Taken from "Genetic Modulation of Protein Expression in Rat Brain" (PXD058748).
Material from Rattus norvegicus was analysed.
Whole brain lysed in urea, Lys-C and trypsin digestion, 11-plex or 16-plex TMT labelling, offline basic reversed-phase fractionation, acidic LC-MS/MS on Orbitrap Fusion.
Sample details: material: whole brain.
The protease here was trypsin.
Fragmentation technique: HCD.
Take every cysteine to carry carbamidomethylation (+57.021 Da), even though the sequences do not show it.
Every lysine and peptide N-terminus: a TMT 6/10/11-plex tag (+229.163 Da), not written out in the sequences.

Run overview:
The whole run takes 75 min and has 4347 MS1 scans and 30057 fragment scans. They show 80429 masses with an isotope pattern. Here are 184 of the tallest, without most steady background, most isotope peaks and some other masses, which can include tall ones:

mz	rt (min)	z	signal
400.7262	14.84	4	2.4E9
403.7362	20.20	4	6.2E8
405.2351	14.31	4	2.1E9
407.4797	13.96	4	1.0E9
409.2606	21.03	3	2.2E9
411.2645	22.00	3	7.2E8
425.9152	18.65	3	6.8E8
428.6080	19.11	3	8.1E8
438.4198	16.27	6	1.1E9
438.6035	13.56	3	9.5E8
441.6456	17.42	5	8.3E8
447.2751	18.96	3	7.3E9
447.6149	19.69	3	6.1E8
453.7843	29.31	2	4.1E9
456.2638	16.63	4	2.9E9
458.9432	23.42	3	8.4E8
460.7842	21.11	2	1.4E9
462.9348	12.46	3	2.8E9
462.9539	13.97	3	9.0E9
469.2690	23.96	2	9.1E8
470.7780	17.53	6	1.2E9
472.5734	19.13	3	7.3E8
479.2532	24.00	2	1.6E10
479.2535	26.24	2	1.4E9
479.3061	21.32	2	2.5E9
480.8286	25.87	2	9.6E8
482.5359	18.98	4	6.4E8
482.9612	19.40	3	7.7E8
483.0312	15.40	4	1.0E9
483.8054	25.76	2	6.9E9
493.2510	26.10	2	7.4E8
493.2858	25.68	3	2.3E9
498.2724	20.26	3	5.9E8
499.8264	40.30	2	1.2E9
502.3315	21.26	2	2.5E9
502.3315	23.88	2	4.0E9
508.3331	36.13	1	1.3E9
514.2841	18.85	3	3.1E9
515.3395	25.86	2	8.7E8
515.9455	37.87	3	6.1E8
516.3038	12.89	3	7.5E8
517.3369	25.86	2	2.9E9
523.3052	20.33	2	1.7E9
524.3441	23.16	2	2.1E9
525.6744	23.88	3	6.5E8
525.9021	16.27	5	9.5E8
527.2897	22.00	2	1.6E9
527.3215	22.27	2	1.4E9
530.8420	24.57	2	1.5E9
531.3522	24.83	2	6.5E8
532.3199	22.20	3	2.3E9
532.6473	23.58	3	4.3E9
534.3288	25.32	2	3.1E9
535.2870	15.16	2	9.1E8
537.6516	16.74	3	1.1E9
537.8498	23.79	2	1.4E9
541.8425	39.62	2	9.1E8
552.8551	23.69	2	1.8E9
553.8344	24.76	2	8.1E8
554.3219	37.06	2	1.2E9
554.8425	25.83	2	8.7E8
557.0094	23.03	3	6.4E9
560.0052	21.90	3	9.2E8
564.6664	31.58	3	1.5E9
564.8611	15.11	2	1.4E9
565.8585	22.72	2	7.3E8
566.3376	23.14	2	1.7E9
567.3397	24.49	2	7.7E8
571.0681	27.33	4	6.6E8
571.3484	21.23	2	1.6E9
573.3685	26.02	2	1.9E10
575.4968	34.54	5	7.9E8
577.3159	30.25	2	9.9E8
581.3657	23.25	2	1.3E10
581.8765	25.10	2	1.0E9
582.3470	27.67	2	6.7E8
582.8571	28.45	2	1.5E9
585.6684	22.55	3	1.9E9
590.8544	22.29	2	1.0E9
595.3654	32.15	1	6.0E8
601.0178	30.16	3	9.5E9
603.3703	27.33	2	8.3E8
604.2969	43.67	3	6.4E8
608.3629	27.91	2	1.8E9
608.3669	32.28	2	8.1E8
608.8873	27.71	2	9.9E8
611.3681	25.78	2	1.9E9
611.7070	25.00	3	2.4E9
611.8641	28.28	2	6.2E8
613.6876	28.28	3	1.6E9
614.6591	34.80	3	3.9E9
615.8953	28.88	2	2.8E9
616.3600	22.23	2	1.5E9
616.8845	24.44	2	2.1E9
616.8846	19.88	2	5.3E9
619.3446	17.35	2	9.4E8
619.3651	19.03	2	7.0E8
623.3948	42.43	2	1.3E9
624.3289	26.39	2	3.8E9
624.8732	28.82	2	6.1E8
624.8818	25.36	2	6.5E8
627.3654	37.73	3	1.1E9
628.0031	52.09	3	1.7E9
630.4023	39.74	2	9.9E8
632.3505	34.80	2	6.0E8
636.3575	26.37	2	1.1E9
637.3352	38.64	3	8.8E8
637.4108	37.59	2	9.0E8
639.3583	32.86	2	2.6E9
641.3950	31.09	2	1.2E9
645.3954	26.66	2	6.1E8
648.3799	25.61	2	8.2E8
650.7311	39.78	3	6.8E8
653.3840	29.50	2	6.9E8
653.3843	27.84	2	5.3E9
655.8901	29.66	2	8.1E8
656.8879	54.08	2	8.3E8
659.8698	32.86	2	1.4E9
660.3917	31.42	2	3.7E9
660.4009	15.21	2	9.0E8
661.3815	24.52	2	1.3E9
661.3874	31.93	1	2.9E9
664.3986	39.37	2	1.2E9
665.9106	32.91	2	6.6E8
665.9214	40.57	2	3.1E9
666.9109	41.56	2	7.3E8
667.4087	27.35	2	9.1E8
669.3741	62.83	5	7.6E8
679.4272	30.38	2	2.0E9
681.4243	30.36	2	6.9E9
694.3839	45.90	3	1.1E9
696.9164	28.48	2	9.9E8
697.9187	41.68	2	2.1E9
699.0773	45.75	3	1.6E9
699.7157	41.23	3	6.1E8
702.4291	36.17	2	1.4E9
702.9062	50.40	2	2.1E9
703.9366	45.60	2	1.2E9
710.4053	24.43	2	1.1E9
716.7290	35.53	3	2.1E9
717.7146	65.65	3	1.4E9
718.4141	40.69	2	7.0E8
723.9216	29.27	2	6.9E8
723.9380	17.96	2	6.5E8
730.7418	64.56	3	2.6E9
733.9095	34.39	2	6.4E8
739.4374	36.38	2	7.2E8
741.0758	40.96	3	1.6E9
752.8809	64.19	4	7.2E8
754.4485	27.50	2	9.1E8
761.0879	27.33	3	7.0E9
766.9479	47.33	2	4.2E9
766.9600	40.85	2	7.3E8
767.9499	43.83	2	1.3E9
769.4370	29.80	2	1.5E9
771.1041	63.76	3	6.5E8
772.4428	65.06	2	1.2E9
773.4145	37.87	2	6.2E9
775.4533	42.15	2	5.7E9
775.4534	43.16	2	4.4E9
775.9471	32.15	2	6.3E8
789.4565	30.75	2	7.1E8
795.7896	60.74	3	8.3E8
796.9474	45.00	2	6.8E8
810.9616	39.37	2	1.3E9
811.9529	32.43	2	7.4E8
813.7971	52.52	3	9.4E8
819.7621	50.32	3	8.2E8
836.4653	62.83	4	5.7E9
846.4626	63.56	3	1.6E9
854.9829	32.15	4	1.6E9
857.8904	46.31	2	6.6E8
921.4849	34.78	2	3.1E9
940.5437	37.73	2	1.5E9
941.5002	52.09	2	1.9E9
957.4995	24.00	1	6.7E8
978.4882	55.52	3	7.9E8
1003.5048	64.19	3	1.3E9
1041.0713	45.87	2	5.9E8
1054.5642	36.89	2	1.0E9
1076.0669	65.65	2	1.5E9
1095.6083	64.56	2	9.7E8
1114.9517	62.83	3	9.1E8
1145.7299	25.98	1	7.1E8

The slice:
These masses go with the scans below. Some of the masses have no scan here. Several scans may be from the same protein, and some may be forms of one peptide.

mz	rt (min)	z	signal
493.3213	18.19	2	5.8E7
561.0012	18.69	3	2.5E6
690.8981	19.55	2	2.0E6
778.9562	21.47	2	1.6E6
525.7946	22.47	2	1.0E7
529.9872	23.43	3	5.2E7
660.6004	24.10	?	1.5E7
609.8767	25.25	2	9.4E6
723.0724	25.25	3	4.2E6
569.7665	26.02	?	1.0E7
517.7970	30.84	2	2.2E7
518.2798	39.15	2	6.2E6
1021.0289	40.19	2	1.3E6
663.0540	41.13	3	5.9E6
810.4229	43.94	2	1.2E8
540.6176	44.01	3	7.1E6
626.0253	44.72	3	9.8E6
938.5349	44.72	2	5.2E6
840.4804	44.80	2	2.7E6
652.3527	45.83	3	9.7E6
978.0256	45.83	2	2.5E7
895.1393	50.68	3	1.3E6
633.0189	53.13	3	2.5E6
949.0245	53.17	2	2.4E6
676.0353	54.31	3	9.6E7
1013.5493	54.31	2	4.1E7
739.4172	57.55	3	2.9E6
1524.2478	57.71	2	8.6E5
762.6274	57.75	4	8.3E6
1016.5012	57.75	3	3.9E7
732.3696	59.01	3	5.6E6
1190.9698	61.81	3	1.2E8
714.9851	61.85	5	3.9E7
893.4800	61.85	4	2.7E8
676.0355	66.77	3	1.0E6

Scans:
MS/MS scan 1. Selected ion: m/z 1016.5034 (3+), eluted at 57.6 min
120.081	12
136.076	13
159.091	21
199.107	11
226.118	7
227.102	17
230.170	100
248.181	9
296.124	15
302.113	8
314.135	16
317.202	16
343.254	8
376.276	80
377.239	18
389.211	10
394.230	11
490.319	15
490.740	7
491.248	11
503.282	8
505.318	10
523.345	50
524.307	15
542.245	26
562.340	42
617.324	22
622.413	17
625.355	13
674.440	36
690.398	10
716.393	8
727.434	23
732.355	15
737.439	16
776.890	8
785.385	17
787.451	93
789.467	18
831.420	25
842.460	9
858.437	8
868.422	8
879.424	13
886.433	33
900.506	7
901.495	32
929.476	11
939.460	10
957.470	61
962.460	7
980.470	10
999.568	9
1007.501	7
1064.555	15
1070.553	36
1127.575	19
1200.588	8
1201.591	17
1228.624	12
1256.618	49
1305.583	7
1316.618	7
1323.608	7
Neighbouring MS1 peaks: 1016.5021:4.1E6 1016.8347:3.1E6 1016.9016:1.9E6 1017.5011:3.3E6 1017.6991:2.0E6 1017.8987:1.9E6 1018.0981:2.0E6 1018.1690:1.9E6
Ions assigned:
ion	m/z
y1	376.276
y2	505.318
y3	562.340
y4	690.398
y5	787.451
y5²⁺	394.230
y6	901.495
y7	1064.555
b1	377.239
b2	524.307
b3	625.355
b4	785.385
b5	886.433
b6	957.470
b7	1070.553
b8	1127.575
b9	1256.618
y15-H2O²⁺	980.470
b5-H2O	868.422
b6-H2O	939.460
a5	858.437
a6	929.476
a9	1228.624
EP-CO internal	199.107
PQ internal	226.118
EP internal	227.102
PES-H2O internal	296.124
DW internal	302.113
PES internal	314.135
PESID internal	542.245
immonium F	120.081
immonium Y	136.076
immonium W	159.091
cleaved tag	230.170
Rank 1: FFTCTAIGEPESIDWYNPQGEK
Confidence: 99%
Lower-ranked matches: none found

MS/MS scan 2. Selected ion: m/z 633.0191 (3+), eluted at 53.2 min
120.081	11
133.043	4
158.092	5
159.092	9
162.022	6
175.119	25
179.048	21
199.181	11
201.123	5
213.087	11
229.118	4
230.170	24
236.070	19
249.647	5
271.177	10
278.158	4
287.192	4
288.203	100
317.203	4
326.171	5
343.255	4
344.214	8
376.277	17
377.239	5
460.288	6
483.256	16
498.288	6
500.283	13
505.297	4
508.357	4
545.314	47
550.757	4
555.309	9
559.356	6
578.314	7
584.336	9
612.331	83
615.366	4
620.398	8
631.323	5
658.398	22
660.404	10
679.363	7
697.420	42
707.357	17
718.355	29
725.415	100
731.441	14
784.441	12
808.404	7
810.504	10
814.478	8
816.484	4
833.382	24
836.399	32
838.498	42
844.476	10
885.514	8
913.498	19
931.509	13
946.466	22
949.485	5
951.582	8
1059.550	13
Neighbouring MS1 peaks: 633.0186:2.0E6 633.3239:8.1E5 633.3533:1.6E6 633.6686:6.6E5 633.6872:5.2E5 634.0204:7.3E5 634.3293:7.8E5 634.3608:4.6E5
Ions assigned:
ion	m/z
y1	175.119
y2	288.203
y4	500.283
y5	631.323
y6	718.355
y7	833.382
y8	946.466
y9	1059.550
b1	287.192
b2	344.214
b4	498.288
b5	555.309
b6	612.331
b7	725.415
b8	838.498
b9	951.582
y1-NH3	158.092
y2-NH3	271.177
y4-NH3	483.256
a6	584.336
a7	697.420
a8	810.504
ID-CO internal	201.123
PD internal	213.087
ID internal	229.118
PDI internal	326.171
cleaved tag	230.170
Rank 1: GGPGGGLIIIDSMPDIR
Confidence: 99%
Lower-ranked matches: none found
Further peaks fit a co-eluting peptide: FSNEEIAM[+15.9949]ATVTALR [z=3] - y4 460.288, y5 559.356, b3 578.314, y6 660.404, b4 707.357, y7 731.441, b5 836.399, b6 949.485

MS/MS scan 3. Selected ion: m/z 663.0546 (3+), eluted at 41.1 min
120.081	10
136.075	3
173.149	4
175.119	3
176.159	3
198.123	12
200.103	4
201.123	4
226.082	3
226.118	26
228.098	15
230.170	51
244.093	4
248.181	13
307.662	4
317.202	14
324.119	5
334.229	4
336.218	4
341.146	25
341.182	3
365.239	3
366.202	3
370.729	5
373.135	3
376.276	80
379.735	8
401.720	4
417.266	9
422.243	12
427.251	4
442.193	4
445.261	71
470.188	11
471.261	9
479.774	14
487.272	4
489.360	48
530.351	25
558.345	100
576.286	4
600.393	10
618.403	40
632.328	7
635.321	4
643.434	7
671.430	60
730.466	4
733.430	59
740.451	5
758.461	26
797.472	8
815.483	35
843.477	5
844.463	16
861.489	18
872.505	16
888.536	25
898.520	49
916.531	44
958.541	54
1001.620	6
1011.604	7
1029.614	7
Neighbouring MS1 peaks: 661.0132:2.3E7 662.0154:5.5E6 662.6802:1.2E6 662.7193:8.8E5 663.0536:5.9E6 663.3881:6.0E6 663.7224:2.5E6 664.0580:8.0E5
Ions assigned:
ion	m/z
y1	376.276
y2	489.360
y3	618.403
y4	733.430
y5	861.489
y6	958.541
y6²⁺	479.774
b1	317.202
b2	445.261
b3	558.345
b4	671.430
b5	758.461
b6	815.483
b7	916.531
b8	1029.614
y3-H2O	600.393
y5-H2O	843.477
y5-NH3	844.463
y5-H2O²⁺	422.243
y6-NH3²⁺	471.261
b2-H2O	427.251
b5-H2O	740.451
b6-H2O	797.472
b7-H2O	898.520
b8-H2O	1011.604
a2	417.266
a3	530.351
a4	643.434
a5	730.466
a7	888.536
a8	1001.620
PQ-CO internal	198.123
LS internal	201.123
PQ internal	226.118
QD internal	244.093
PQD internal	341.146
QDE internal	373.135
PQDE internal	470.188
cleaved tag	230.170
Rank 1: SQILSGTLPQDELK
Confidence: 99%
Lower-ranked matches: none found

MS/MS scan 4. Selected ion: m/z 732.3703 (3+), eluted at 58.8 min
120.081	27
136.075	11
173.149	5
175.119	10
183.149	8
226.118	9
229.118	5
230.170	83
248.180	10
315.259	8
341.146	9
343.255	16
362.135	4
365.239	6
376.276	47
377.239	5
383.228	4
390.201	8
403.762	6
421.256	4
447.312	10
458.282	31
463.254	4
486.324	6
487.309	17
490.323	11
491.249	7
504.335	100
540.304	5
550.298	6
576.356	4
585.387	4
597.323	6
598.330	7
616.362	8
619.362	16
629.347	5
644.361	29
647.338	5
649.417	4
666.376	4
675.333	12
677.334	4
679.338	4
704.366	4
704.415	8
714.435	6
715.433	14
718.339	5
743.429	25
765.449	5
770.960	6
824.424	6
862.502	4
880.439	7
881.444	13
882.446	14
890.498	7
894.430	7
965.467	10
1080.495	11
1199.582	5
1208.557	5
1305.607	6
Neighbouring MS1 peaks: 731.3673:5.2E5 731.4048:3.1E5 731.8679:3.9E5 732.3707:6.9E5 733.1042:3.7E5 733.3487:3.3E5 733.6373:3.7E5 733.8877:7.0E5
Ions assigned:
ion	m/z
y1	175.119
y3	421.256
y4	550.298
y5	679.338
y7	894.430
y8	965.467
y9	1080.495
y10	1208.557
y11	1305.607
b1	343.255
b2	458.282
b3	644.361
b4	743.429
b5	890.498
a1	315.259
a3	616.362
a4	715.433
a5	862.502
PQD internal	341.146
immonium F	120.081
cleaved tag	230.170
Rank 1: LDWVFPQDASQEEVFR
Confidence: 99%
Lower-ranked matches: none found

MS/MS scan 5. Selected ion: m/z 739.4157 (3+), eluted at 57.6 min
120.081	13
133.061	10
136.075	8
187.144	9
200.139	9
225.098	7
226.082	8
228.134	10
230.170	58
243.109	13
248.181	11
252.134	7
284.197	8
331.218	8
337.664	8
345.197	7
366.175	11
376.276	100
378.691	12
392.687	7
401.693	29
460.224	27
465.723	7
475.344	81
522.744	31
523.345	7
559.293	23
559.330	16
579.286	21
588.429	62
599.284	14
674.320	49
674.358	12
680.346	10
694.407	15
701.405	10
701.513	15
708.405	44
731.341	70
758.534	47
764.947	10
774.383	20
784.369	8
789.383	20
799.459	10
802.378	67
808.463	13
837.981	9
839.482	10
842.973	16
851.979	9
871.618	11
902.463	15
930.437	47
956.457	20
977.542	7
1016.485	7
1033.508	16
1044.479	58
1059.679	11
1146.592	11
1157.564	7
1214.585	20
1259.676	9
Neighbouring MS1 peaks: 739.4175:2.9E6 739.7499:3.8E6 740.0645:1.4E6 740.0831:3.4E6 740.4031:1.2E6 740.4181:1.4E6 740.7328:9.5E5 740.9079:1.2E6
Ions assigned:
ion	m/z
y1	376.276
y2	475.344
y3	588.429
y4	701.513
y5	758.534
y6	871.618
y8	1059.679
b1	345.197
b2	460.224
b3	559.293
b4	674.320
b5	731.341
b6	802.378
b7	930.437
b8	1044.479
b9	1157.564
b10	1214.585
b6-H2O	784.369
a6	774.383
a8	1016.485
NI-CO internal	200.139
NI internal	228.134
QN internal	243.109
LGI internal	284.197
cleaved tag	230.170
Rank 1: DDVDGAQNIGMLGILVK
Confidence: 99%
Lower-ranked matches: none found

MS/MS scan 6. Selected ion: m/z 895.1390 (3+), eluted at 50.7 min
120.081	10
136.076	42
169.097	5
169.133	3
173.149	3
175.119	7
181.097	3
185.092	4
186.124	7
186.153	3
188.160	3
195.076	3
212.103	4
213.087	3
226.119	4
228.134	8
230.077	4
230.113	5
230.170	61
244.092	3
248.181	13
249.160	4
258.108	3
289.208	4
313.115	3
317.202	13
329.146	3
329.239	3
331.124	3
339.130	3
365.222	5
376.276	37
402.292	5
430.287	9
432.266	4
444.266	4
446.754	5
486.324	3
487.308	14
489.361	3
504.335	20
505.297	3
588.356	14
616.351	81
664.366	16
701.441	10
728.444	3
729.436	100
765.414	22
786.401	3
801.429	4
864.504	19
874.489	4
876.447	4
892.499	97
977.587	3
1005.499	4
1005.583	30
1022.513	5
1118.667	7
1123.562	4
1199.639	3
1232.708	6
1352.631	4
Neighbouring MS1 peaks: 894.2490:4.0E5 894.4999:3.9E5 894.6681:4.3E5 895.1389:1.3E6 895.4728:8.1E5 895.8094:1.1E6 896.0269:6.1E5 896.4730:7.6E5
Ions assigned:
ion	m/z
y1	376.276
y2	504.335
y3	664.366
y4	765.414
y6	1022.513
y7	1123.562
y9	1352.631
b1	317.202
b2	430.287
b3	487.308
b4	616.351
b5	729.436
b6	892.499
b7	1005.583
b8	1118.667
b9	1232.708
y2-H2O	486.324
y5-H2O	876.447
b6-H2O	874.489
a1	289.208
a2	402.292
a4	588.356
a5	701.441
a6	864.504
a7	977.587
TQ-H2O internal	212.103
LN internal	228.134
ND internal	230.077
TQ internal	230.113
QE internal	258.108
NDT-H2O internal	313.115
VND internal	329.146
NDT internal	331.124
immonium Y	136.076
cleaved tag	230.170
Rank 1: SLGELYILNVNDTQETCQK
Confidence: 99%
Lower-ranked matches: none found

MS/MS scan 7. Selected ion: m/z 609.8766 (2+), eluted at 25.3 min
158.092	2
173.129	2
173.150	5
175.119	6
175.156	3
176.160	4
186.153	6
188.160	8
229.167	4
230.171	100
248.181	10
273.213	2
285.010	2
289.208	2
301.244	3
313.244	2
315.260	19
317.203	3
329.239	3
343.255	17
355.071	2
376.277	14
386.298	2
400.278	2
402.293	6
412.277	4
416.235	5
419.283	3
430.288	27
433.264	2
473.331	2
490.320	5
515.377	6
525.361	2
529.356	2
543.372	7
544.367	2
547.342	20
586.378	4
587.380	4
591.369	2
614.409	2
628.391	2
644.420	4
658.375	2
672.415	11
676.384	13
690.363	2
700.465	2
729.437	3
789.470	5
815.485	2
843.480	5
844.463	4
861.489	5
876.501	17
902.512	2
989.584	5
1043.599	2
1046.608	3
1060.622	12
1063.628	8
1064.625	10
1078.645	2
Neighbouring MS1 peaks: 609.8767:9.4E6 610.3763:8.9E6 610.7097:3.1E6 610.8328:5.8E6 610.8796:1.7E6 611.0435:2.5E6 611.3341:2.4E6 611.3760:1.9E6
Ions assigned:
ion	m/z
y1	376.277
y2	490.320
y3	547.342
y4	676.384
y5	789.470
y6	876.501
b1	343.255
b2	430.288
b3	543.372
b4	672.415
b5	729.437
b6	843.480
y4-H2O	658.375
b2-H2O	412.277
b3-H2O	525.361
a1	315.260
a2	402.293
a3	515.377
a4	644.420
a6	815.485
cleaved tag	230.171
Rank 1: ISIEGNK
Confidence: 99%
Lower-ranked matches: none found

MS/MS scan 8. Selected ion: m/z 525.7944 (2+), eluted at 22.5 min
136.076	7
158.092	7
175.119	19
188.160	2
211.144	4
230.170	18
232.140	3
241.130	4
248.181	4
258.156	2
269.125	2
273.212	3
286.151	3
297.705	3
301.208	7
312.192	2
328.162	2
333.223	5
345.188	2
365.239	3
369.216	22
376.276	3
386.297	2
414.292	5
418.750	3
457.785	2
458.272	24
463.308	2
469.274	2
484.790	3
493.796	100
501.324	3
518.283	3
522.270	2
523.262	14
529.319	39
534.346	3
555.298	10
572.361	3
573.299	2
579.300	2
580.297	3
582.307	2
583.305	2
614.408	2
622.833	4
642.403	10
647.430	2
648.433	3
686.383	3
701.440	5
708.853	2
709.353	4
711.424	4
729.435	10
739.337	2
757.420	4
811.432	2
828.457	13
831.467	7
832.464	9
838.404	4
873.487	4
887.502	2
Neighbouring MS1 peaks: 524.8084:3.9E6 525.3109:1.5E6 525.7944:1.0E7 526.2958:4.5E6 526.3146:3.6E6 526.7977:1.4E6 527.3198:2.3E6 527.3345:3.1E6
Ions assigned:
ion	m/z
y1	175.119
y4	522.270
b1	301.208
b2	414.292
b3	529.319
b4	642.403
b5	729.435
y1-NH3	158.092
y2-CH4SO	258.156
y3-CH4SO	345.188
y4-CH4SO	458.272
y5-CH4SO	573.299
y6-CH4SO	686.383
b5-H2O	711.424
a1	273.212
a2	386.297
a3	501.324
a4	614.408
a5	701.440
p-CH4SO²⁺	493.796
cleaved tag	230.170
Rank 1: ALDLSM[+15.9949]R
Confidence: 98%
Lower-ranked matches: none found

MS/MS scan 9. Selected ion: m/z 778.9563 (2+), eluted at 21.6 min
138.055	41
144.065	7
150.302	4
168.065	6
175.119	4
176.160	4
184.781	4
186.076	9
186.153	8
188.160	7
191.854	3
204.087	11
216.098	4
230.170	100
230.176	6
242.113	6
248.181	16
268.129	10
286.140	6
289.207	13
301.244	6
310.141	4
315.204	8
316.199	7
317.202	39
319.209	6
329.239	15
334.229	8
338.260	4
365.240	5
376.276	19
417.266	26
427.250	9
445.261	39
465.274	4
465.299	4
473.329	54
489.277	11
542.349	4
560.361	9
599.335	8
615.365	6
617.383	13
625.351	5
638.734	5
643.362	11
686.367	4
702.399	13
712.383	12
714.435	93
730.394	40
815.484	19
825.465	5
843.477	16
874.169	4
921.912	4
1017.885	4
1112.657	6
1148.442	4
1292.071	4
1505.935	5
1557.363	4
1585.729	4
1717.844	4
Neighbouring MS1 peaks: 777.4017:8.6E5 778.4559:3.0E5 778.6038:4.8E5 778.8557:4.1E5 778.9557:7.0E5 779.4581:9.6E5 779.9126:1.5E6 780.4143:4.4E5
Ions assigned:
ion	m/z
y1	376.276
y2	473.329
y3	560.361
y4	617.383
y5	714.435
y9	1112.657
b1	317.202
b2	445.261
b4	643.362
b5	730.394
b6	843.477
y3-H2O	542.349
b2-H2O	427.250
b4-H2O	625.351
b5-H2O	712.383
b6-H2O	825.465
a1	289.207
a2	417.266
a4	615.365
a5	702.399
a6	815.484
PGS internal	242.113
PTS-H2O internal	268.129
PTS internal	286.140
cleaved tag	230.170
Rank 1: SQPTSIPGSPK
Confidence: 99%
Lower-ranked matches: none found

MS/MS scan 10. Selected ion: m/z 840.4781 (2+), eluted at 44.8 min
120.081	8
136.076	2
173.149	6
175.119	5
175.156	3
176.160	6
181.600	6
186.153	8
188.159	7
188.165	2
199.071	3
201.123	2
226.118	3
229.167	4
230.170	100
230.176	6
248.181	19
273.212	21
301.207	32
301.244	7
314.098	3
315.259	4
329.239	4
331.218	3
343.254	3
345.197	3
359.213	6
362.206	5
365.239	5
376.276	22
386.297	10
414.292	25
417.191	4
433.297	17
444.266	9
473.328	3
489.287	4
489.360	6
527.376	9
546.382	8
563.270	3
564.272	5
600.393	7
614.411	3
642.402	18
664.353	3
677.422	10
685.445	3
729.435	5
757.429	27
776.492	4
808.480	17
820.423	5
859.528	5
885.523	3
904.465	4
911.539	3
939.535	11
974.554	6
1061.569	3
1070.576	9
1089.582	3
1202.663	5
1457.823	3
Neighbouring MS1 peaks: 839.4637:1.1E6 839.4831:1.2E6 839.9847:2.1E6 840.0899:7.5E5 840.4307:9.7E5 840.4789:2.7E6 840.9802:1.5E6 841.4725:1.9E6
Ions assigned:
ion	m/z
y1	376.276
y2	433.297
y3	546.382
y4	677.422
y5	776.492
b1	301.207
b2	414.292
b3	527.376
b4	642.402
b5	757.429
b6	904.465
y6-CH4SO	859.528
y7-CH4SO	974.554
y8-CH4SO	1089.582
y9-CH4SO	1202.663
b7-CH4SO	939.535
b8-CH4SO	1070.576
a1	273.212
a2	386.297
a4	614.411
a5	729.435
p-CH4SO²⁺	808.480
cleaved tag	230.170
Rank 1: AILDDM[+15.9949]VMLGK
Confidence: 99%
Lower-ranked matches: none found

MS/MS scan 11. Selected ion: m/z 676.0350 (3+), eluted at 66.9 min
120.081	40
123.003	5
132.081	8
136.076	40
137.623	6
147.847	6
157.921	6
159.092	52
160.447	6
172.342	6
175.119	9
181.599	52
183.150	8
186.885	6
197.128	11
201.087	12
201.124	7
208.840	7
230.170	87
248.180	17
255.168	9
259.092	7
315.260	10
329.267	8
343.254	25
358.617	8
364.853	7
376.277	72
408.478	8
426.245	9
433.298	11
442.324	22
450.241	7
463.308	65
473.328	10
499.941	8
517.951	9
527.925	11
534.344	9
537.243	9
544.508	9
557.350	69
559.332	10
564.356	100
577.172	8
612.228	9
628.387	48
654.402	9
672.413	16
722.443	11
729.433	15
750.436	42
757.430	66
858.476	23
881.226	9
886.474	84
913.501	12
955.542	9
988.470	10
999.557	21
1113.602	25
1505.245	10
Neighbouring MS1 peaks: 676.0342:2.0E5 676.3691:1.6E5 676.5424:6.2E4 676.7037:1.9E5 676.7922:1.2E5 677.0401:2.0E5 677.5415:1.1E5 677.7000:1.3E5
Ions assigned:
ion	m/z
y1	376.277
y2	463.308
y3	564.356
y4	750.436
y5	913.501
b1	343.254
b2	442.324
b3	557.350
b4	628.387
b5	757.430
b6	886.474
b7	999.557
b8	1113.602
a1	315.260
a5	729.433
a6	858.476
AE internal	201.087
EE internal	259.092
immonium Y	136.076
immonium W	159.092
cleaved tag	230.170
Rank 1: LVDAEELNYWTSK
Confidence: 99%
Lower-ranked matches: none found

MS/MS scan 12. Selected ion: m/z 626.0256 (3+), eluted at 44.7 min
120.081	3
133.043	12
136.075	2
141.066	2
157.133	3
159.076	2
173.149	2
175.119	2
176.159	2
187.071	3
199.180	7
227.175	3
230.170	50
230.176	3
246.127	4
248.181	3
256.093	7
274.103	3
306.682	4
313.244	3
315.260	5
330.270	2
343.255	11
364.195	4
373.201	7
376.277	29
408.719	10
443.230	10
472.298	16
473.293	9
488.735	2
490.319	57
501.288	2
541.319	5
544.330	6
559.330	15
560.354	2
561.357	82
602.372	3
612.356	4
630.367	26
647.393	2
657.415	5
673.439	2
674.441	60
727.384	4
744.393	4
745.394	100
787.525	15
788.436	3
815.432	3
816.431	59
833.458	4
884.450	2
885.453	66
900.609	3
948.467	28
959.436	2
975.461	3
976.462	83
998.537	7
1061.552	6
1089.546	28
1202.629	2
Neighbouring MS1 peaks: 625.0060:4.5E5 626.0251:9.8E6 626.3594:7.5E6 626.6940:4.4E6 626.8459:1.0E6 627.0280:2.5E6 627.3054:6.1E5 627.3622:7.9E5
Ions assigned:
ion	m/z
y1	376.277
y2	490.319
y3	561.357
y4	674.441
y5	787.525
y6	900.609
b1	343.255
b2	472.298
b3	559.330
b4	630.367
b5	745.394
b6	816.431
b7	976.462
b8	1089.546
b9	1202.629
y2-NH3	473.293
y3-NH3	544.330
y4-NH3	657.415
b3-H2O	541.319
b4-H2O	612.356
b5-H2O	727.384
a1	315.260
a4	602.372
a6	788.436
a7	948.467
a8	1061.552
SA-H2O internal	141.066
SA internal	159.076
AD internal	187.071
LI-CO internal	199.180
LI internal	227.175
SAD-H2O internal	256.093
SAD internal	274.103
immonium C(cam)	133.043
cleaved tag	230.170
Rank 1: IESADACLILANK
Confidence: 99%
Lower-ranked matches: none found

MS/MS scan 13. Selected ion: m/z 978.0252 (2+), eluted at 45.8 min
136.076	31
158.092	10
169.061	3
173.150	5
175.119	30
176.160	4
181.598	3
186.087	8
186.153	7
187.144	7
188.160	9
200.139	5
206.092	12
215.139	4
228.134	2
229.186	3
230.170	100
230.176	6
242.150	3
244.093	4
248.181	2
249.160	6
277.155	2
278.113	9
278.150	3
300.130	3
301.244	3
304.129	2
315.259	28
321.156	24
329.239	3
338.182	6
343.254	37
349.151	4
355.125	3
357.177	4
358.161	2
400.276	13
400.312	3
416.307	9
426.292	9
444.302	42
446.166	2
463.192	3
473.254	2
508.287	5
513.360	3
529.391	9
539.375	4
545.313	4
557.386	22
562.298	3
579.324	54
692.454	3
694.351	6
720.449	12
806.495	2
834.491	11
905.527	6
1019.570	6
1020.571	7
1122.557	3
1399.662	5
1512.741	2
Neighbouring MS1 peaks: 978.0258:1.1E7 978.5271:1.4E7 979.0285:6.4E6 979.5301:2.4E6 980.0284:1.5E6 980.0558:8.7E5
Ions assigned:
ion	m/z
y1	175.119
y2	338.182
y4	508.287
y5	579.324
y6	694.351
b1	343.254
b2	444.302
b3	557.386
b4	720.449
b5	834.491
b6	905.527
b7	1019.570
y1-NH3	158.092
y2-NH3	321.156
y5-NH3	562.298
b2-H2O	426.292
b3-H2O	539.375
a1	315.259
a2	416.307
a3	529.391
a4	692.454
a5	806.495
NA internal	186.087
TI-CO internal	187.144
NI-CO internal	200.139
TI internal	215.139
NI internal	228.134
AGI internal	242.150
DAG internal	244.093
IY-CO internal	249.160
IY internal	277.155
YN internal	278.113
NAN internal	300.130
YNA internal	349.151
NIE internal	357.177
IED internal	358.161
YNAN internal	463.192
immonium Y	136.076
cleaved tag	230.170
Rank 1: LTIYNANIEDAGIYR
Confidence: 99%
Lower-ranked matches: none found

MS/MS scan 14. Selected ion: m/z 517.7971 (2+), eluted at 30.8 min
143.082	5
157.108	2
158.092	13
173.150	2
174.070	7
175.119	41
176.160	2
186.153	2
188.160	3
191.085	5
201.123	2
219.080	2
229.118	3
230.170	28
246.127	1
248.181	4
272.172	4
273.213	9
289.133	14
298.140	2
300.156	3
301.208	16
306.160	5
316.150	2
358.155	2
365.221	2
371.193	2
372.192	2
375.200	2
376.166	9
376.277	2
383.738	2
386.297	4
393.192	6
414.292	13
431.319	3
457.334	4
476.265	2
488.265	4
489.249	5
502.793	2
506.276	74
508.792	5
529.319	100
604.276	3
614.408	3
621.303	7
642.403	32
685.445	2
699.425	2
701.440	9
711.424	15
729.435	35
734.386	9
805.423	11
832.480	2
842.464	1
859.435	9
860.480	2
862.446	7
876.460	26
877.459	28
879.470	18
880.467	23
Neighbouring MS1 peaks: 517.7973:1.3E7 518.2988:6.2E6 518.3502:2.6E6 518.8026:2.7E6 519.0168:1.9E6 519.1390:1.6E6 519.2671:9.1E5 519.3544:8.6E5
Against scan 8, the neutral mass is about 15.99 Da lighter. Recurring here: that scan's b1, b2, b3, b4, b5 and y1. Shifted by that mass: scan 8's y4 to 506.276.
Ions assigned:
ion	m/z
y1	175.119
y2	306.160
y3	393.192
y4	506.276
y5	621.303
y6	734.386
b1	301.208
b2	414.292
b3	529.319
b4	642.403
b5	729.435
b6	860.480
y1-H2O	157.108
y1-NH3	158.092
y2-NH3	289.133
y3-NH3	376.166
y4-H2O	488.265
y4-NH3	489.249
y5-NH3	604.276
b5-H2O	711.424
b6-H2O	842.464
a1	273.213
a2	386.297
a4	614.408
a5	701.440
a6	832.480
p-H2O²⁺	508.792
SM-CO internal	191.085
LS internal	201.123
SM internal	219.080
LD internal	229.118
DLS-H2O internal	298.140
DLS internal	316.150
cleaved tag	230.170
Rank 1: ALDLSMR
Confidence: 99%
Lower-ranked matches: none found

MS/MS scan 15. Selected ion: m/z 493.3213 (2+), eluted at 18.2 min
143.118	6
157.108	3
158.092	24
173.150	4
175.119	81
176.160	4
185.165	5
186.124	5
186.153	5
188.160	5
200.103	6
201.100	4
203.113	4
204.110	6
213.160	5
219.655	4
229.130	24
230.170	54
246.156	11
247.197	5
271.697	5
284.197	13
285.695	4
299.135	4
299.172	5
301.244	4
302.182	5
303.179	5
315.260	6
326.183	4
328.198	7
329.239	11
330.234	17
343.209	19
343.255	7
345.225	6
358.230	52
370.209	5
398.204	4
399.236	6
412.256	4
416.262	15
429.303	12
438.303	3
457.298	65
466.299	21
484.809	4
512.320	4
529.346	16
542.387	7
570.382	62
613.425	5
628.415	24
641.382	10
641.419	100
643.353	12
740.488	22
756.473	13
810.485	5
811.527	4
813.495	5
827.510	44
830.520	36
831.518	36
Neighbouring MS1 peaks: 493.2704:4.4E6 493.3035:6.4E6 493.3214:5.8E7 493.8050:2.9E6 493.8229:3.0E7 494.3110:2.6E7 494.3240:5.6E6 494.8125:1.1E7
Ions assigned:
ion	m/z
y1	175.119
y2	246.156
y3	345.225
y4	416.262
y5	529.346
y6	628.415
b1	358.230
b2	457.298
b3	570.382
b4	641.419
b5	740.488
b6	811.527
y1-H2O	157.108
y1-NH3	158.092
y2-NH3	229.130
y3-NH3	328.198
y4-NH3	399.236
y5-NH3	512.320
a1	330.234
a2	429.303
a3	542.387
a4	613.425
p-NH3²⁺	484.809
VI-CO internal	185.165
VI internal	213.160
VIA internal	284.197
cleaved tag	230.170
Rank 1: QVIAVAR
Confidence: 99%
Lower-ranked matches: none found

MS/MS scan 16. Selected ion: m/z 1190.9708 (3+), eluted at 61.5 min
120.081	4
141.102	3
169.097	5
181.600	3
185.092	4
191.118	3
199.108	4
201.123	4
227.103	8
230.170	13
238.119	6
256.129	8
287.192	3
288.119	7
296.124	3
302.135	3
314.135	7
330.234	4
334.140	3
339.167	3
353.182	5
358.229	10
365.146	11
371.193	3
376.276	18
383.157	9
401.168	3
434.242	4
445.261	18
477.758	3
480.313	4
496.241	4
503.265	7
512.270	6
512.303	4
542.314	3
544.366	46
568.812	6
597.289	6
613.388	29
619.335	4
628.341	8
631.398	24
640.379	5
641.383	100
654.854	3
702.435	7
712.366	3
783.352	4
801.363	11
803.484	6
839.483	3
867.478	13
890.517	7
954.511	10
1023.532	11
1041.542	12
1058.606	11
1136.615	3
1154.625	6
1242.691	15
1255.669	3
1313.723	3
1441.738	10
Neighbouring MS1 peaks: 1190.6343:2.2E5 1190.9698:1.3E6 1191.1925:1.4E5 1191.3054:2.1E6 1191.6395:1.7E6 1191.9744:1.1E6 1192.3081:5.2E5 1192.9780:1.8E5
Ions assigned:
ion	m/z
y1	376.276
y3	544.366
y4	631.398
y5	702.435
y6	803.484
y7	890.517
y9	1058.606
y11	1242.691
y12	1313.723
b1	287.192
b2	358.229
b3	445.261
b4	542.314
b5	641.383
b7	867.478
b8	954.511
b9	1041.542
b10	1154.625
b11	1255.669
b13	1441.738
y4-H2O	613.388
b9-H2O	1023.532
b10-H2O	1136.615
a2	330.234
a7	839.483
AP-CO internal	141.102
AP internal	169.097
SP internal	185.092
PE-CO internal	199.108
SL internal	201.123
PE internal	227.103
ASP-H2O internal	238.119
ASP internal	256.129
TAD internal	288.119
PES-H2O internal	296.124
SVD internal	302.135
PES internal	314.135
DAF internal	334.140
APSP internal	353.182
PESS internal	401.168
PVPESS internal	597.289
immonium F	120.081
cleaved tag	230.170
Rank 1: GASPVPESSLTADLLSVDAFAAPSPASTASPAK
Confidence: 99%
Lower-ranked matches: none found

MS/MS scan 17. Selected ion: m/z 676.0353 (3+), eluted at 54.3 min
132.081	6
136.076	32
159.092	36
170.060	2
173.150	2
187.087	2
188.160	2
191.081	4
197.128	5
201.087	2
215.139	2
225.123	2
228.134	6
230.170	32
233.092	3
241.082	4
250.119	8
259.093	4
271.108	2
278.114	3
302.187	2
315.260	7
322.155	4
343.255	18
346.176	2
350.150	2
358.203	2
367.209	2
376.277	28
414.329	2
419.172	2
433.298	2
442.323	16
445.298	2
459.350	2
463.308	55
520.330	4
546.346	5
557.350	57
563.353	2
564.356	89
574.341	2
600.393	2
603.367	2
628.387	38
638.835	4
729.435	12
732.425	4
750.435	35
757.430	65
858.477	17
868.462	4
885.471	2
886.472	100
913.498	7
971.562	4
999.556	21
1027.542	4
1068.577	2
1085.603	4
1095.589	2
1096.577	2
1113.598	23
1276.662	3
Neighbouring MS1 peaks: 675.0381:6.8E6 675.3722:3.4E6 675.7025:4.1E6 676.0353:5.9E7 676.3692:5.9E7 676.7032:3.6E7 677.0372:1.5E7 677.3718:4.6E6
The same precursor as scan 11, but 13 min earlier. The peaks in common include that scan's b6, b7, b8, y1, y2, y3, y4 and y5.
Ions assigned:
ion	m/z
y1	376.277
y2	463.308
y3	564.356
y4	750.435
y5	913.498
y6	1027.542
b1	343.255
b2	442.323
b3	557.350
b4	628.387
b5	757.430
b6	886.472
b7	999.556
b8	1113.598
b9	1276.662
y2-H2O	445.298
y3-H2O	546.346
y4-H2O	732.425
y4-NH3²⁺	367.209
b6-H2O	868.462
b8-H2O	1095.589
b8-NH3	1096.577
a1	315.260
a2	414.329
a4	600.393
a5	729.435
a6	858.477
a7	971.562
a8	1085.603
AE internal	201.087
LN internal	228.134
EE-H2O internal	241.082
NY-CO internal	250.119
EE internal	259.093
NY internal	278.114
YW-CO internal	322.155
YW internal	350.150
immonium Y	136.076
immonium W	159.092
cleaved tag	230.170
Rank 1: LVDAEELNYWTSK
Confidence: 99%
Lower-ranked matches: none found

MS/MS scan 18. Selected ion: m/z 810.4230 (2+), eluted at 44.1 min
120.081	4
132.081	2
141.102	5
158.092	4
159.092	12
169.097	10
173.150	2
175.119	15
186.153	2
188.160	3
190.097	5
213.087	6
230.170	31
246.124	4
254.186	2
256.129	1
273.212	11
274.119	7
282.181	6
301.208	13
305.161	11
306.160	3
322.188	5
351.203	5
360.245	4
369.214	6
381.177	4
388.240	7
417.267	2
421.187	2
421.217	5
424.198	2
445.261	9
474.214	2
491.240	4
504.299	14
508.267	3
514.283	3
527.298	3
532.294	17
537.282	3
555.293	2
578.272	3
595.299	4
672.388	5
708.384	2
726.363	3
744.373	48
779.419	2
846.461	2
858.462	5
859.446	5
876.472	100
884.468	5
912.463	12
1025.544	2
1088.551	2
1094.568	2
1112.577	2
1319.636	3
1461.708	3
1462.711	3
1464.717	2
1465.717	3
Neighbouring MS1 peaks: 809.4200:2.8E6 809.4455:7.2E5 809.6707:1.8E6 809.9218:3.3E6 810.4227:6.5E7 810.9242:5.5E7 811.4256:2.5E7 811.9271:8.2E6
Ions assigned:
ion	m/z
y1	175.119
y2	322.188
y3	508.267
y4	595.299
y5	708.384
y6	779.419
y7	876.472
y9	1088.551
y12	1319.636
b1	301.208
b2	388.240
b3	445.261
b4	532.294
b6	744.373
b8	912.463
b9	1025.544
b10	1112.577
y1-NH3	158.092
y2-NH3	305.161
y3-NH3	491.240
y4-NH3	578.272
y7-H2O	858.462
y7-NH3	859.446
b4-H2O	514.283
b6-H2O	726.363
b10-H2O	1094.568
a1	273.212
a2	360.245
a3	417.267
a4	504.299
a8	884.468
PA-CO internal	141.102
PA internal	169.097
PD internal	213.087
SW-CO internal	246.124
SW internal	274.119
PAI internal	282.181
PAIS internal	369.214
PDPA internal	381.177
SWF internal	421.187
PAISW internal	555.293
immonium F	120.081
immonium W	159.092
cleaved tag	230.170
Rank 1: ASGSPDPAISWFR
Confidence: 99%
Lower-ranked matches: none found

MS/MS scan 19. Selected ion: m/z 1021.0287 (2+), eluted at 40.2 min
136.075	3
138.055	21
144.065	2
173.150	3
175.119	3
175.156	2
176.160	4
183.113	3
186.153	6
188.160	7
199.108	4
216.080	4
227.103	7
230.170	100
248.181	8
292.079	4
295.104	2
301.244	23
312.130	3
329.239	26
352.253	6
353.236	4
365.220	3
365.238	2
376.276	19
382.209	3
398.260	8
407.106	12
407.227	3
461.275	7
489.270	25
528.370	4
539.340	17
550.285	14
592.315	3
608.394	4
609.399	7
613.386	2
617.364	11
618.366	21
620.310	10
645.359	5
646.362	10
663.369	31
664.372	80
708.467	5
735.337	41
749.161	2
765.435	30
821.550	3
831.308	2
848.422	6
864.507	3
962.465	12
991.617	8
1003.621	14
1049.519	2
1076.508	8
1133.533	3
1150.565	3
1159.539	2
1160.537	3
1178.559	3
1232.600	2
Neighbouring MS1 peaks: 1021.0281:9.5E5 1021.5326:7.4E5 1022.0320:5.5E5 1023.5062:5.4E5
Ions assigned:
ion	m/z
y1	376.276
y2	539.340
y4	765.435
y5	864.507
b1	329.239
b2	489.270
b3	620.310
b4	735.337
b5	848.422
b6	962.465
b7	1076.508
b8-H2O	1159.539
b8-NH3	1160.537
a1	301.244
a2	461.275
a3	592.315
CMD internal	407.106
immonium Y	136.075
cleaved tag	230.170
Rank 1: VCMDLNNTVPEYK
Confidence: 99%
Lower-ranked matches: none found

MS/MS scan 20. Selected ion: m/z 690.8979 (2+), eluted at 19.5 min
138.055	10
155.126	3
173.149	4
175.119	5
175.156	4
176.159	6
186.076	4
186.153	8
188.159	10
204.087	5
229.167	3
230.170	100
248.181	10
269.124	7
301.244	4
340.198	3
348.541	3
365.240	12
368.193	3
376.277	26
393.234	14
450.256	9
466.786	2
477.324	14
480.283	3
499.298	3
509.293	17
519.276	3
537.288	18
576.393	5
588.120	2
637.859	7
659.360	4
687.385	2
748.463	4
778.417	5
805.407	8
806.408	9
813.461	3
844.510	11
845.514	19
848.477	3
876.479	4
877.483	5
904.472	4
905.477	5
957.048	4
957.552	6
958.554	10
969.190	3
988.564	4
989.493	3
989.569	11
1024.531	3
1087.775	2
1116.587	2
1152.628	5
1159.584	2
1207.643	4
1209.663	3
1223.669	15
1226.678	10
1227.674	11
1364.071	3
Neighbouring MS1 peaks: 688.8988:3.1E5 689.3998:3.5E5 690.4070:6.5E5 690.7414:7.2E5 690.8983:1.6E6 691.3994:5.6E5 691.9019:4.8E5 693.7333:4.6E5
Ions assigned:
ion	m/z
y1	376.277
y2	477.324
y3	576.393
y6	844.510
y8	988.564
b1	393.234
b2	450.256
b3	537.288
b6	805.407
b7	904.472
b3-H2O	519.276
a1	365.240
a3	509.293
a7	876.479
PGN internal	269.124
PGNV internal	368.193
cleaved tag	230.170
Rank 1: YGSPGNVTK
Confidence: 99%
Lower-ranked matches: none found

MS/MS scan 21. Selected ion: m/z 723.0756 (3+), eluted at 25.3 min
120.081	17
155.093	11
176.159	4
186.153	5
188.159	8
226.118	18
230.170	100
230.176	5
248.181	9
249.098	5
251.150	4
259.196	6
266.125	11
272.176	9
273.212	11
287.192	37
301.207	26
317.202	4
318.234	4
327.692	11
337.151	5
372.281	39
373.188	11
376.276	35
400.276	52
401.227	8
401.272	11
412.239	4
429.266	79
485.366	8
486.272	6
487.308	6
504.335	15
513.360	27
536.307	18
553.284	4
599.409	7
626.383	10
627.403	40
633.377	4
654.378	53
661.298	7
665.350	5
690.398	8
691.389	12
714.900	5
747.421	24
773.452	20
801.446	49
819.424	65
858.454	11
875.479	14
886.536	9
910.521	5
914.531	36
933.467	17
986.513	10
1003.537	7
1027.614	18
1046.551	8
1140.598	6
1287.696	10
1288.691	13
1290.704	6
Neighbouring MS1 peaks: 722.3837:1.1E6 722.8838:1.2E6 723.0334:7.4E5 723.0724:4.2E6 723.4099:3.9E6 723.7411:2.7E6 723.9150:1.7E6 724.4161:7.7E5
Ions assigned:
ion	m/z
y1	376.276
y2	504.335
y3	633.377
y4	690.398
y5	747.421
y6	875.479
y7	1003.537
y8	1140.598
b1	301.207
b2	429.266
b4	654.378
b5	801.446
b6	914.531
b7	1027.614
y2-NH3	487.308
y6-NH3	858.454
y7-NH3	986.513
b2-NH3	412.239
a1	273.212
a2	401.272
a4	626.383
a5	773.452
a6	886.536
PQF internal	373.188
PQFL internal	486.272
immonium F	120.081
cleaved tag	230.170
Rank 1: AQPQFLIHQQGGEQK
Confidence: 99%
Lower-ranked matches: none found

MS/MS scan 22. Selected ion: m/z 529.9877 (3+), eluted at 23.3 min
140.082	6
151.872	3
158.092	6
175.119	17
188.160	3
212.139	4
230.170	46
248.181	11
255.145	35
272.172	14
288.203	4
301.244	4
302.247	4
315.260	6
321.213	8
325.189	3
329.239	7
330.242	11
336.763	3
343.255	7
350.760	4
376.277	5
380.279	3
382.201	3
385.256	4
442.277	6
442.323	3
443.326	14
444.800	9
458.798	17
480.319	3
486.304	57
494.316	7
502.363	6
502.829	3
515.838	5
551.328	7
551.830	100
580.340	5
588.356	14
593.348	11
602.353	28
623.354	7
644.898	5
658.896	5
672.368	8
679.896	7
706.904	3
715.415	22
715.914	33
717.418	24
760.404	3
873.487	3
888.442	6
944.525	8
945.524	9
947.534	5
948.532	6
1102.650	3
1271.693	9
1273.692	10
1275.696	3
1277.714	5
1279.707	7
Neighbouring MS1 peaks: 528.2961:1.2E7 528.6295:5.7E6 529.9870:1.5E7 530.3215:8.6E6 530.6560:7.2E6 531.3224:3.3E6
Ions assigned:
ion	m/z
y1	175.119
y2	272.172
y3	385.256
y4	486.304
y6	672.368
y8	888.442
y9²⁺	623.354
b1	343.255
b2²⁺	350.760
b4²⁺	458.798
b5²⁺	494.316
b6	1102.650
b6²⁺	551.830
b7²⁺	602.353
b8²⁺	658.896
y1-NH3	158.092
y2-NH3	255.145
b7-H2O²⁺	593.348
a1	315.260
cleaved tag	230.170
Rank 1: LKSEADTLPR
Confidence: 99%
Lower-ranked matches: none found

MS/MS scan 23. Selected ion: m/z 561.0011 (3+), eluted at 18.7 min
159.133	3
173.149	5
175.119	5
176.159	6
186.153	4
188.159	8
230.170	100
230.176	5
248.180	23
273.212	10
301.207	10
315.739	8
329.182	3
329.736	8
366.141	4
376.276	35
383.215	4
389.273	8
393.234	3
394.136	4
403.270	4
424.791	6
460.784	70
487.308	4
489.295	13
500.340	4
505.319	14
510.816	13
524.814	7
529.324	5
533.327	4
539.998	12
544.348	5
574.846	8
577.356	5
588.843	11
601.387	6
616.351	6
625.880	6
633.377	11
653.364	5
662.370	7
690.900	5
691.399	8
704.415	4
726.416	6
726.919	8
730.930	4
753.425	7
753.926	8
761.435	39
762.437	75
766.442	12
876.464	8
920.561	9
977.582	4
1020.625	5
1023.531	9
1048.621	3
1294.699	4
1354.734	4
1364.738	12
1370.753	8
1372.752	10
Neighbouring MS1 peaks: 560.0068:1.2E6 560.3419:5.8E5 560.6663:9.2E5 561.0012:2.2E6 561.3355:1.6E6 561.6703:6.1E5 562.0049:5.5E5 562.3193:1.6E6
Ions assigned:
ion	m/z
y1	376.276
y2	505.319
y3	633.377
y4	704.415
y5	761.435
y6	876.464
y7	1023.531
y8²⁺	690.900
b1	301.207
b2²⁺	329.736
b3²⁺	403.270
b4	920.561
b4²⁺	460.784
b5	977.582
b5²⁺	489.295
b6	1048.621
b6²⁺	524.814
b7²⁺	588.843
b8²⁺	653.364
y2-H2O	487.308
y3-NH3	616.351
a1	273.212
a6	1020.625
cleaved tag	230.170
Rank 1: AKFDGAQEK
Confidence: 99%
Lower-ranked matches: none found

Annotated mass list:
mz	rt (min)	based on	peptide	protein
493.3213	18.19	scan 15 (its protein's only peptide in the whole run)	QVIAVAR	Drg1 (rests on one peptide)
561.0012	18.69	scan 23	AKFDGAQEK	Unc13a
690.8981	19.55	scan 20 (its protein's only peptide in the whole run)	YGSPGNVTK	Ipo8 (rests on one peptide)
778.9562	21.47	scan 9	SQPTSIPGSPK	Phldb1
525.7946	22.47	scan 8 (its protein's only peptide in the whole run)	ALDLSM[+15.9949]R	Uqcrb (rests on one peptide)
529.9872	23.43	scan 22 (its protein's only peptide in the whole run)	LKSEADTLPR	Hepacam (rests on one peptide)
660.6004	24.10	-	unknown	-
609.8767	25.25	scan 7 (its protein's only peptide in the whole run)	ISIEGNK	Protein IWS1 homolog (A6J2Q0) (rests on one peptide)
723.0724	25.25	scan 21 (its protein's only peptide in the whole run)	AQPQFLIHQQGGEQK	Ankrd50 (rests on one peptide)
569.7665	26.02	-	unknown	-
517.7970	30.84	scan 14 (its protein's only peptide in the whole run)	ALDLSMR	Uqcrb (rests on one peptide)
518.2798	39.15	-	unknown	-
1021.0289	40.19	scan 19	VCMDLNNTVPEYK	Gda
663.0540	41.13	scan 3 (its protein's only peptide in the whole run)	SQILSGTLPQDELK	Dock1 (rests on one peptide)
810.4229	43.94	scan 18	ASGSPDPAISWFR	Ncam2
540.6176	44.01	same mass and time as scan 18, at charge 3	ASGSPDPAISWFR	Ncam2
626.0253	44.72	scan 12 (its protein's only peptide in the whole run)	IESADACLILANK	Kcnma1 (rests on one peptide)
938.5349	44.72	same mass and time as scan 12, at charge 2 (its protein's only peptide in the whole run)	IESADACLILANK	Kcnma1 (rests on one peptide)
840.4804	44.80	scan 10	AILDDM[+15.9949]VMLGK	Acsl6
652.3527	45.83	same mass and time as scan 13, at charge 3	LTIYNANIEDAGIYR	Ncam2
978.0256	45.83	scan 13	LTIYNANIEDAGIYR	Ncam2
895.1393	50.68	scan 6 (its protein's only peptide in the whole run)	SLGELYILNVNDTQETCQK	Wdr59 (rests on one peptide)
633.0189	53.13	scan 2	GGPGGGLIIIDSMPDIR	Unc13a
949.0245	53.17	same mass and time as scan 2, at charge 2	GGPGGGLIIIDSMPDIR	Unc13a
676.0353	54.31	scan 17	LVDAEELNYWTSK	Acsl6
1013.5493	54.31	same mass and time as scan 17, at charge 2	LVDAEELNYWTSK	Acsl6
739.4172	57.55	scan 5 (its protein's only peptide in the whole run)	DDVDGAQNIGMLGILVK	Hdhd2 (rests on one peptide)
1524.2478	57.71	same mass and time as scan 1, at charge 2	FFTCTAIGEPESIDWYNPQGEK	Ncam2
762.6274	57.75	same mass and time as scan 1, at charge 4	FFTCTAIGEPESIDWYNPQGEK	Ncam2
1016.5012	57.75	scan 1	FFTCTAIGEPESIDWYNPQGEK	Ncam2
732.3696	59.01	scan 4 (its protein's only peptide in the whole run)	LDWVFPQDASQEEVFR	Kifc2 (rests on one peptide)
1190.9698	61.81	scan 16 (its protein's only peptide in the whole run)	GASPVPESSLTADLLSVDAFAAPSPASTASPAK	Snap91 (or a close relative) (rests on one peptide)
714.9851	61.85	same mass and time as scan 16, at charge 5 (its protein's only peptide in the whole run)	GASPVPESSLTADLLSVDAFAAPSPASTASPAK	Snap91 (or a close relative) (rests on one peptide)
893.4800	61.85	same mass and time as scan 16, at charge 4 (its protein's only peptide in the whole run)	GASPVPESSLTADLLSVDAFAAPSPASTASPAK	Snap91 (or a close relative) (rests on one peptide)
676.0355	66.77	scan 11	LVDAEELNYWTSK	Acsl6

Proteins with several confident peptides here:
- Scans 1, 13 and 18: 3 peptides of Neural cell adhesion molecule 2 (Ncam2, A0ABK0LEM6). These scans cover residues 39-60, 78-92 and 234-246 of its 837 residues.
- Scans 2 and 23: 2 peptides of Protein unc-13 homolog A (Unc13a, Q62768). These scans cover residues 11-19 and 492-508 of its 1735 residues.
- Scans 10, 11 and 17: 2 peptides of Long-chain-fatty-acid--CoA ligase 6 (Acsl6, P33124). These scans cover residues 491-503 and 633-643 of its 697 residues.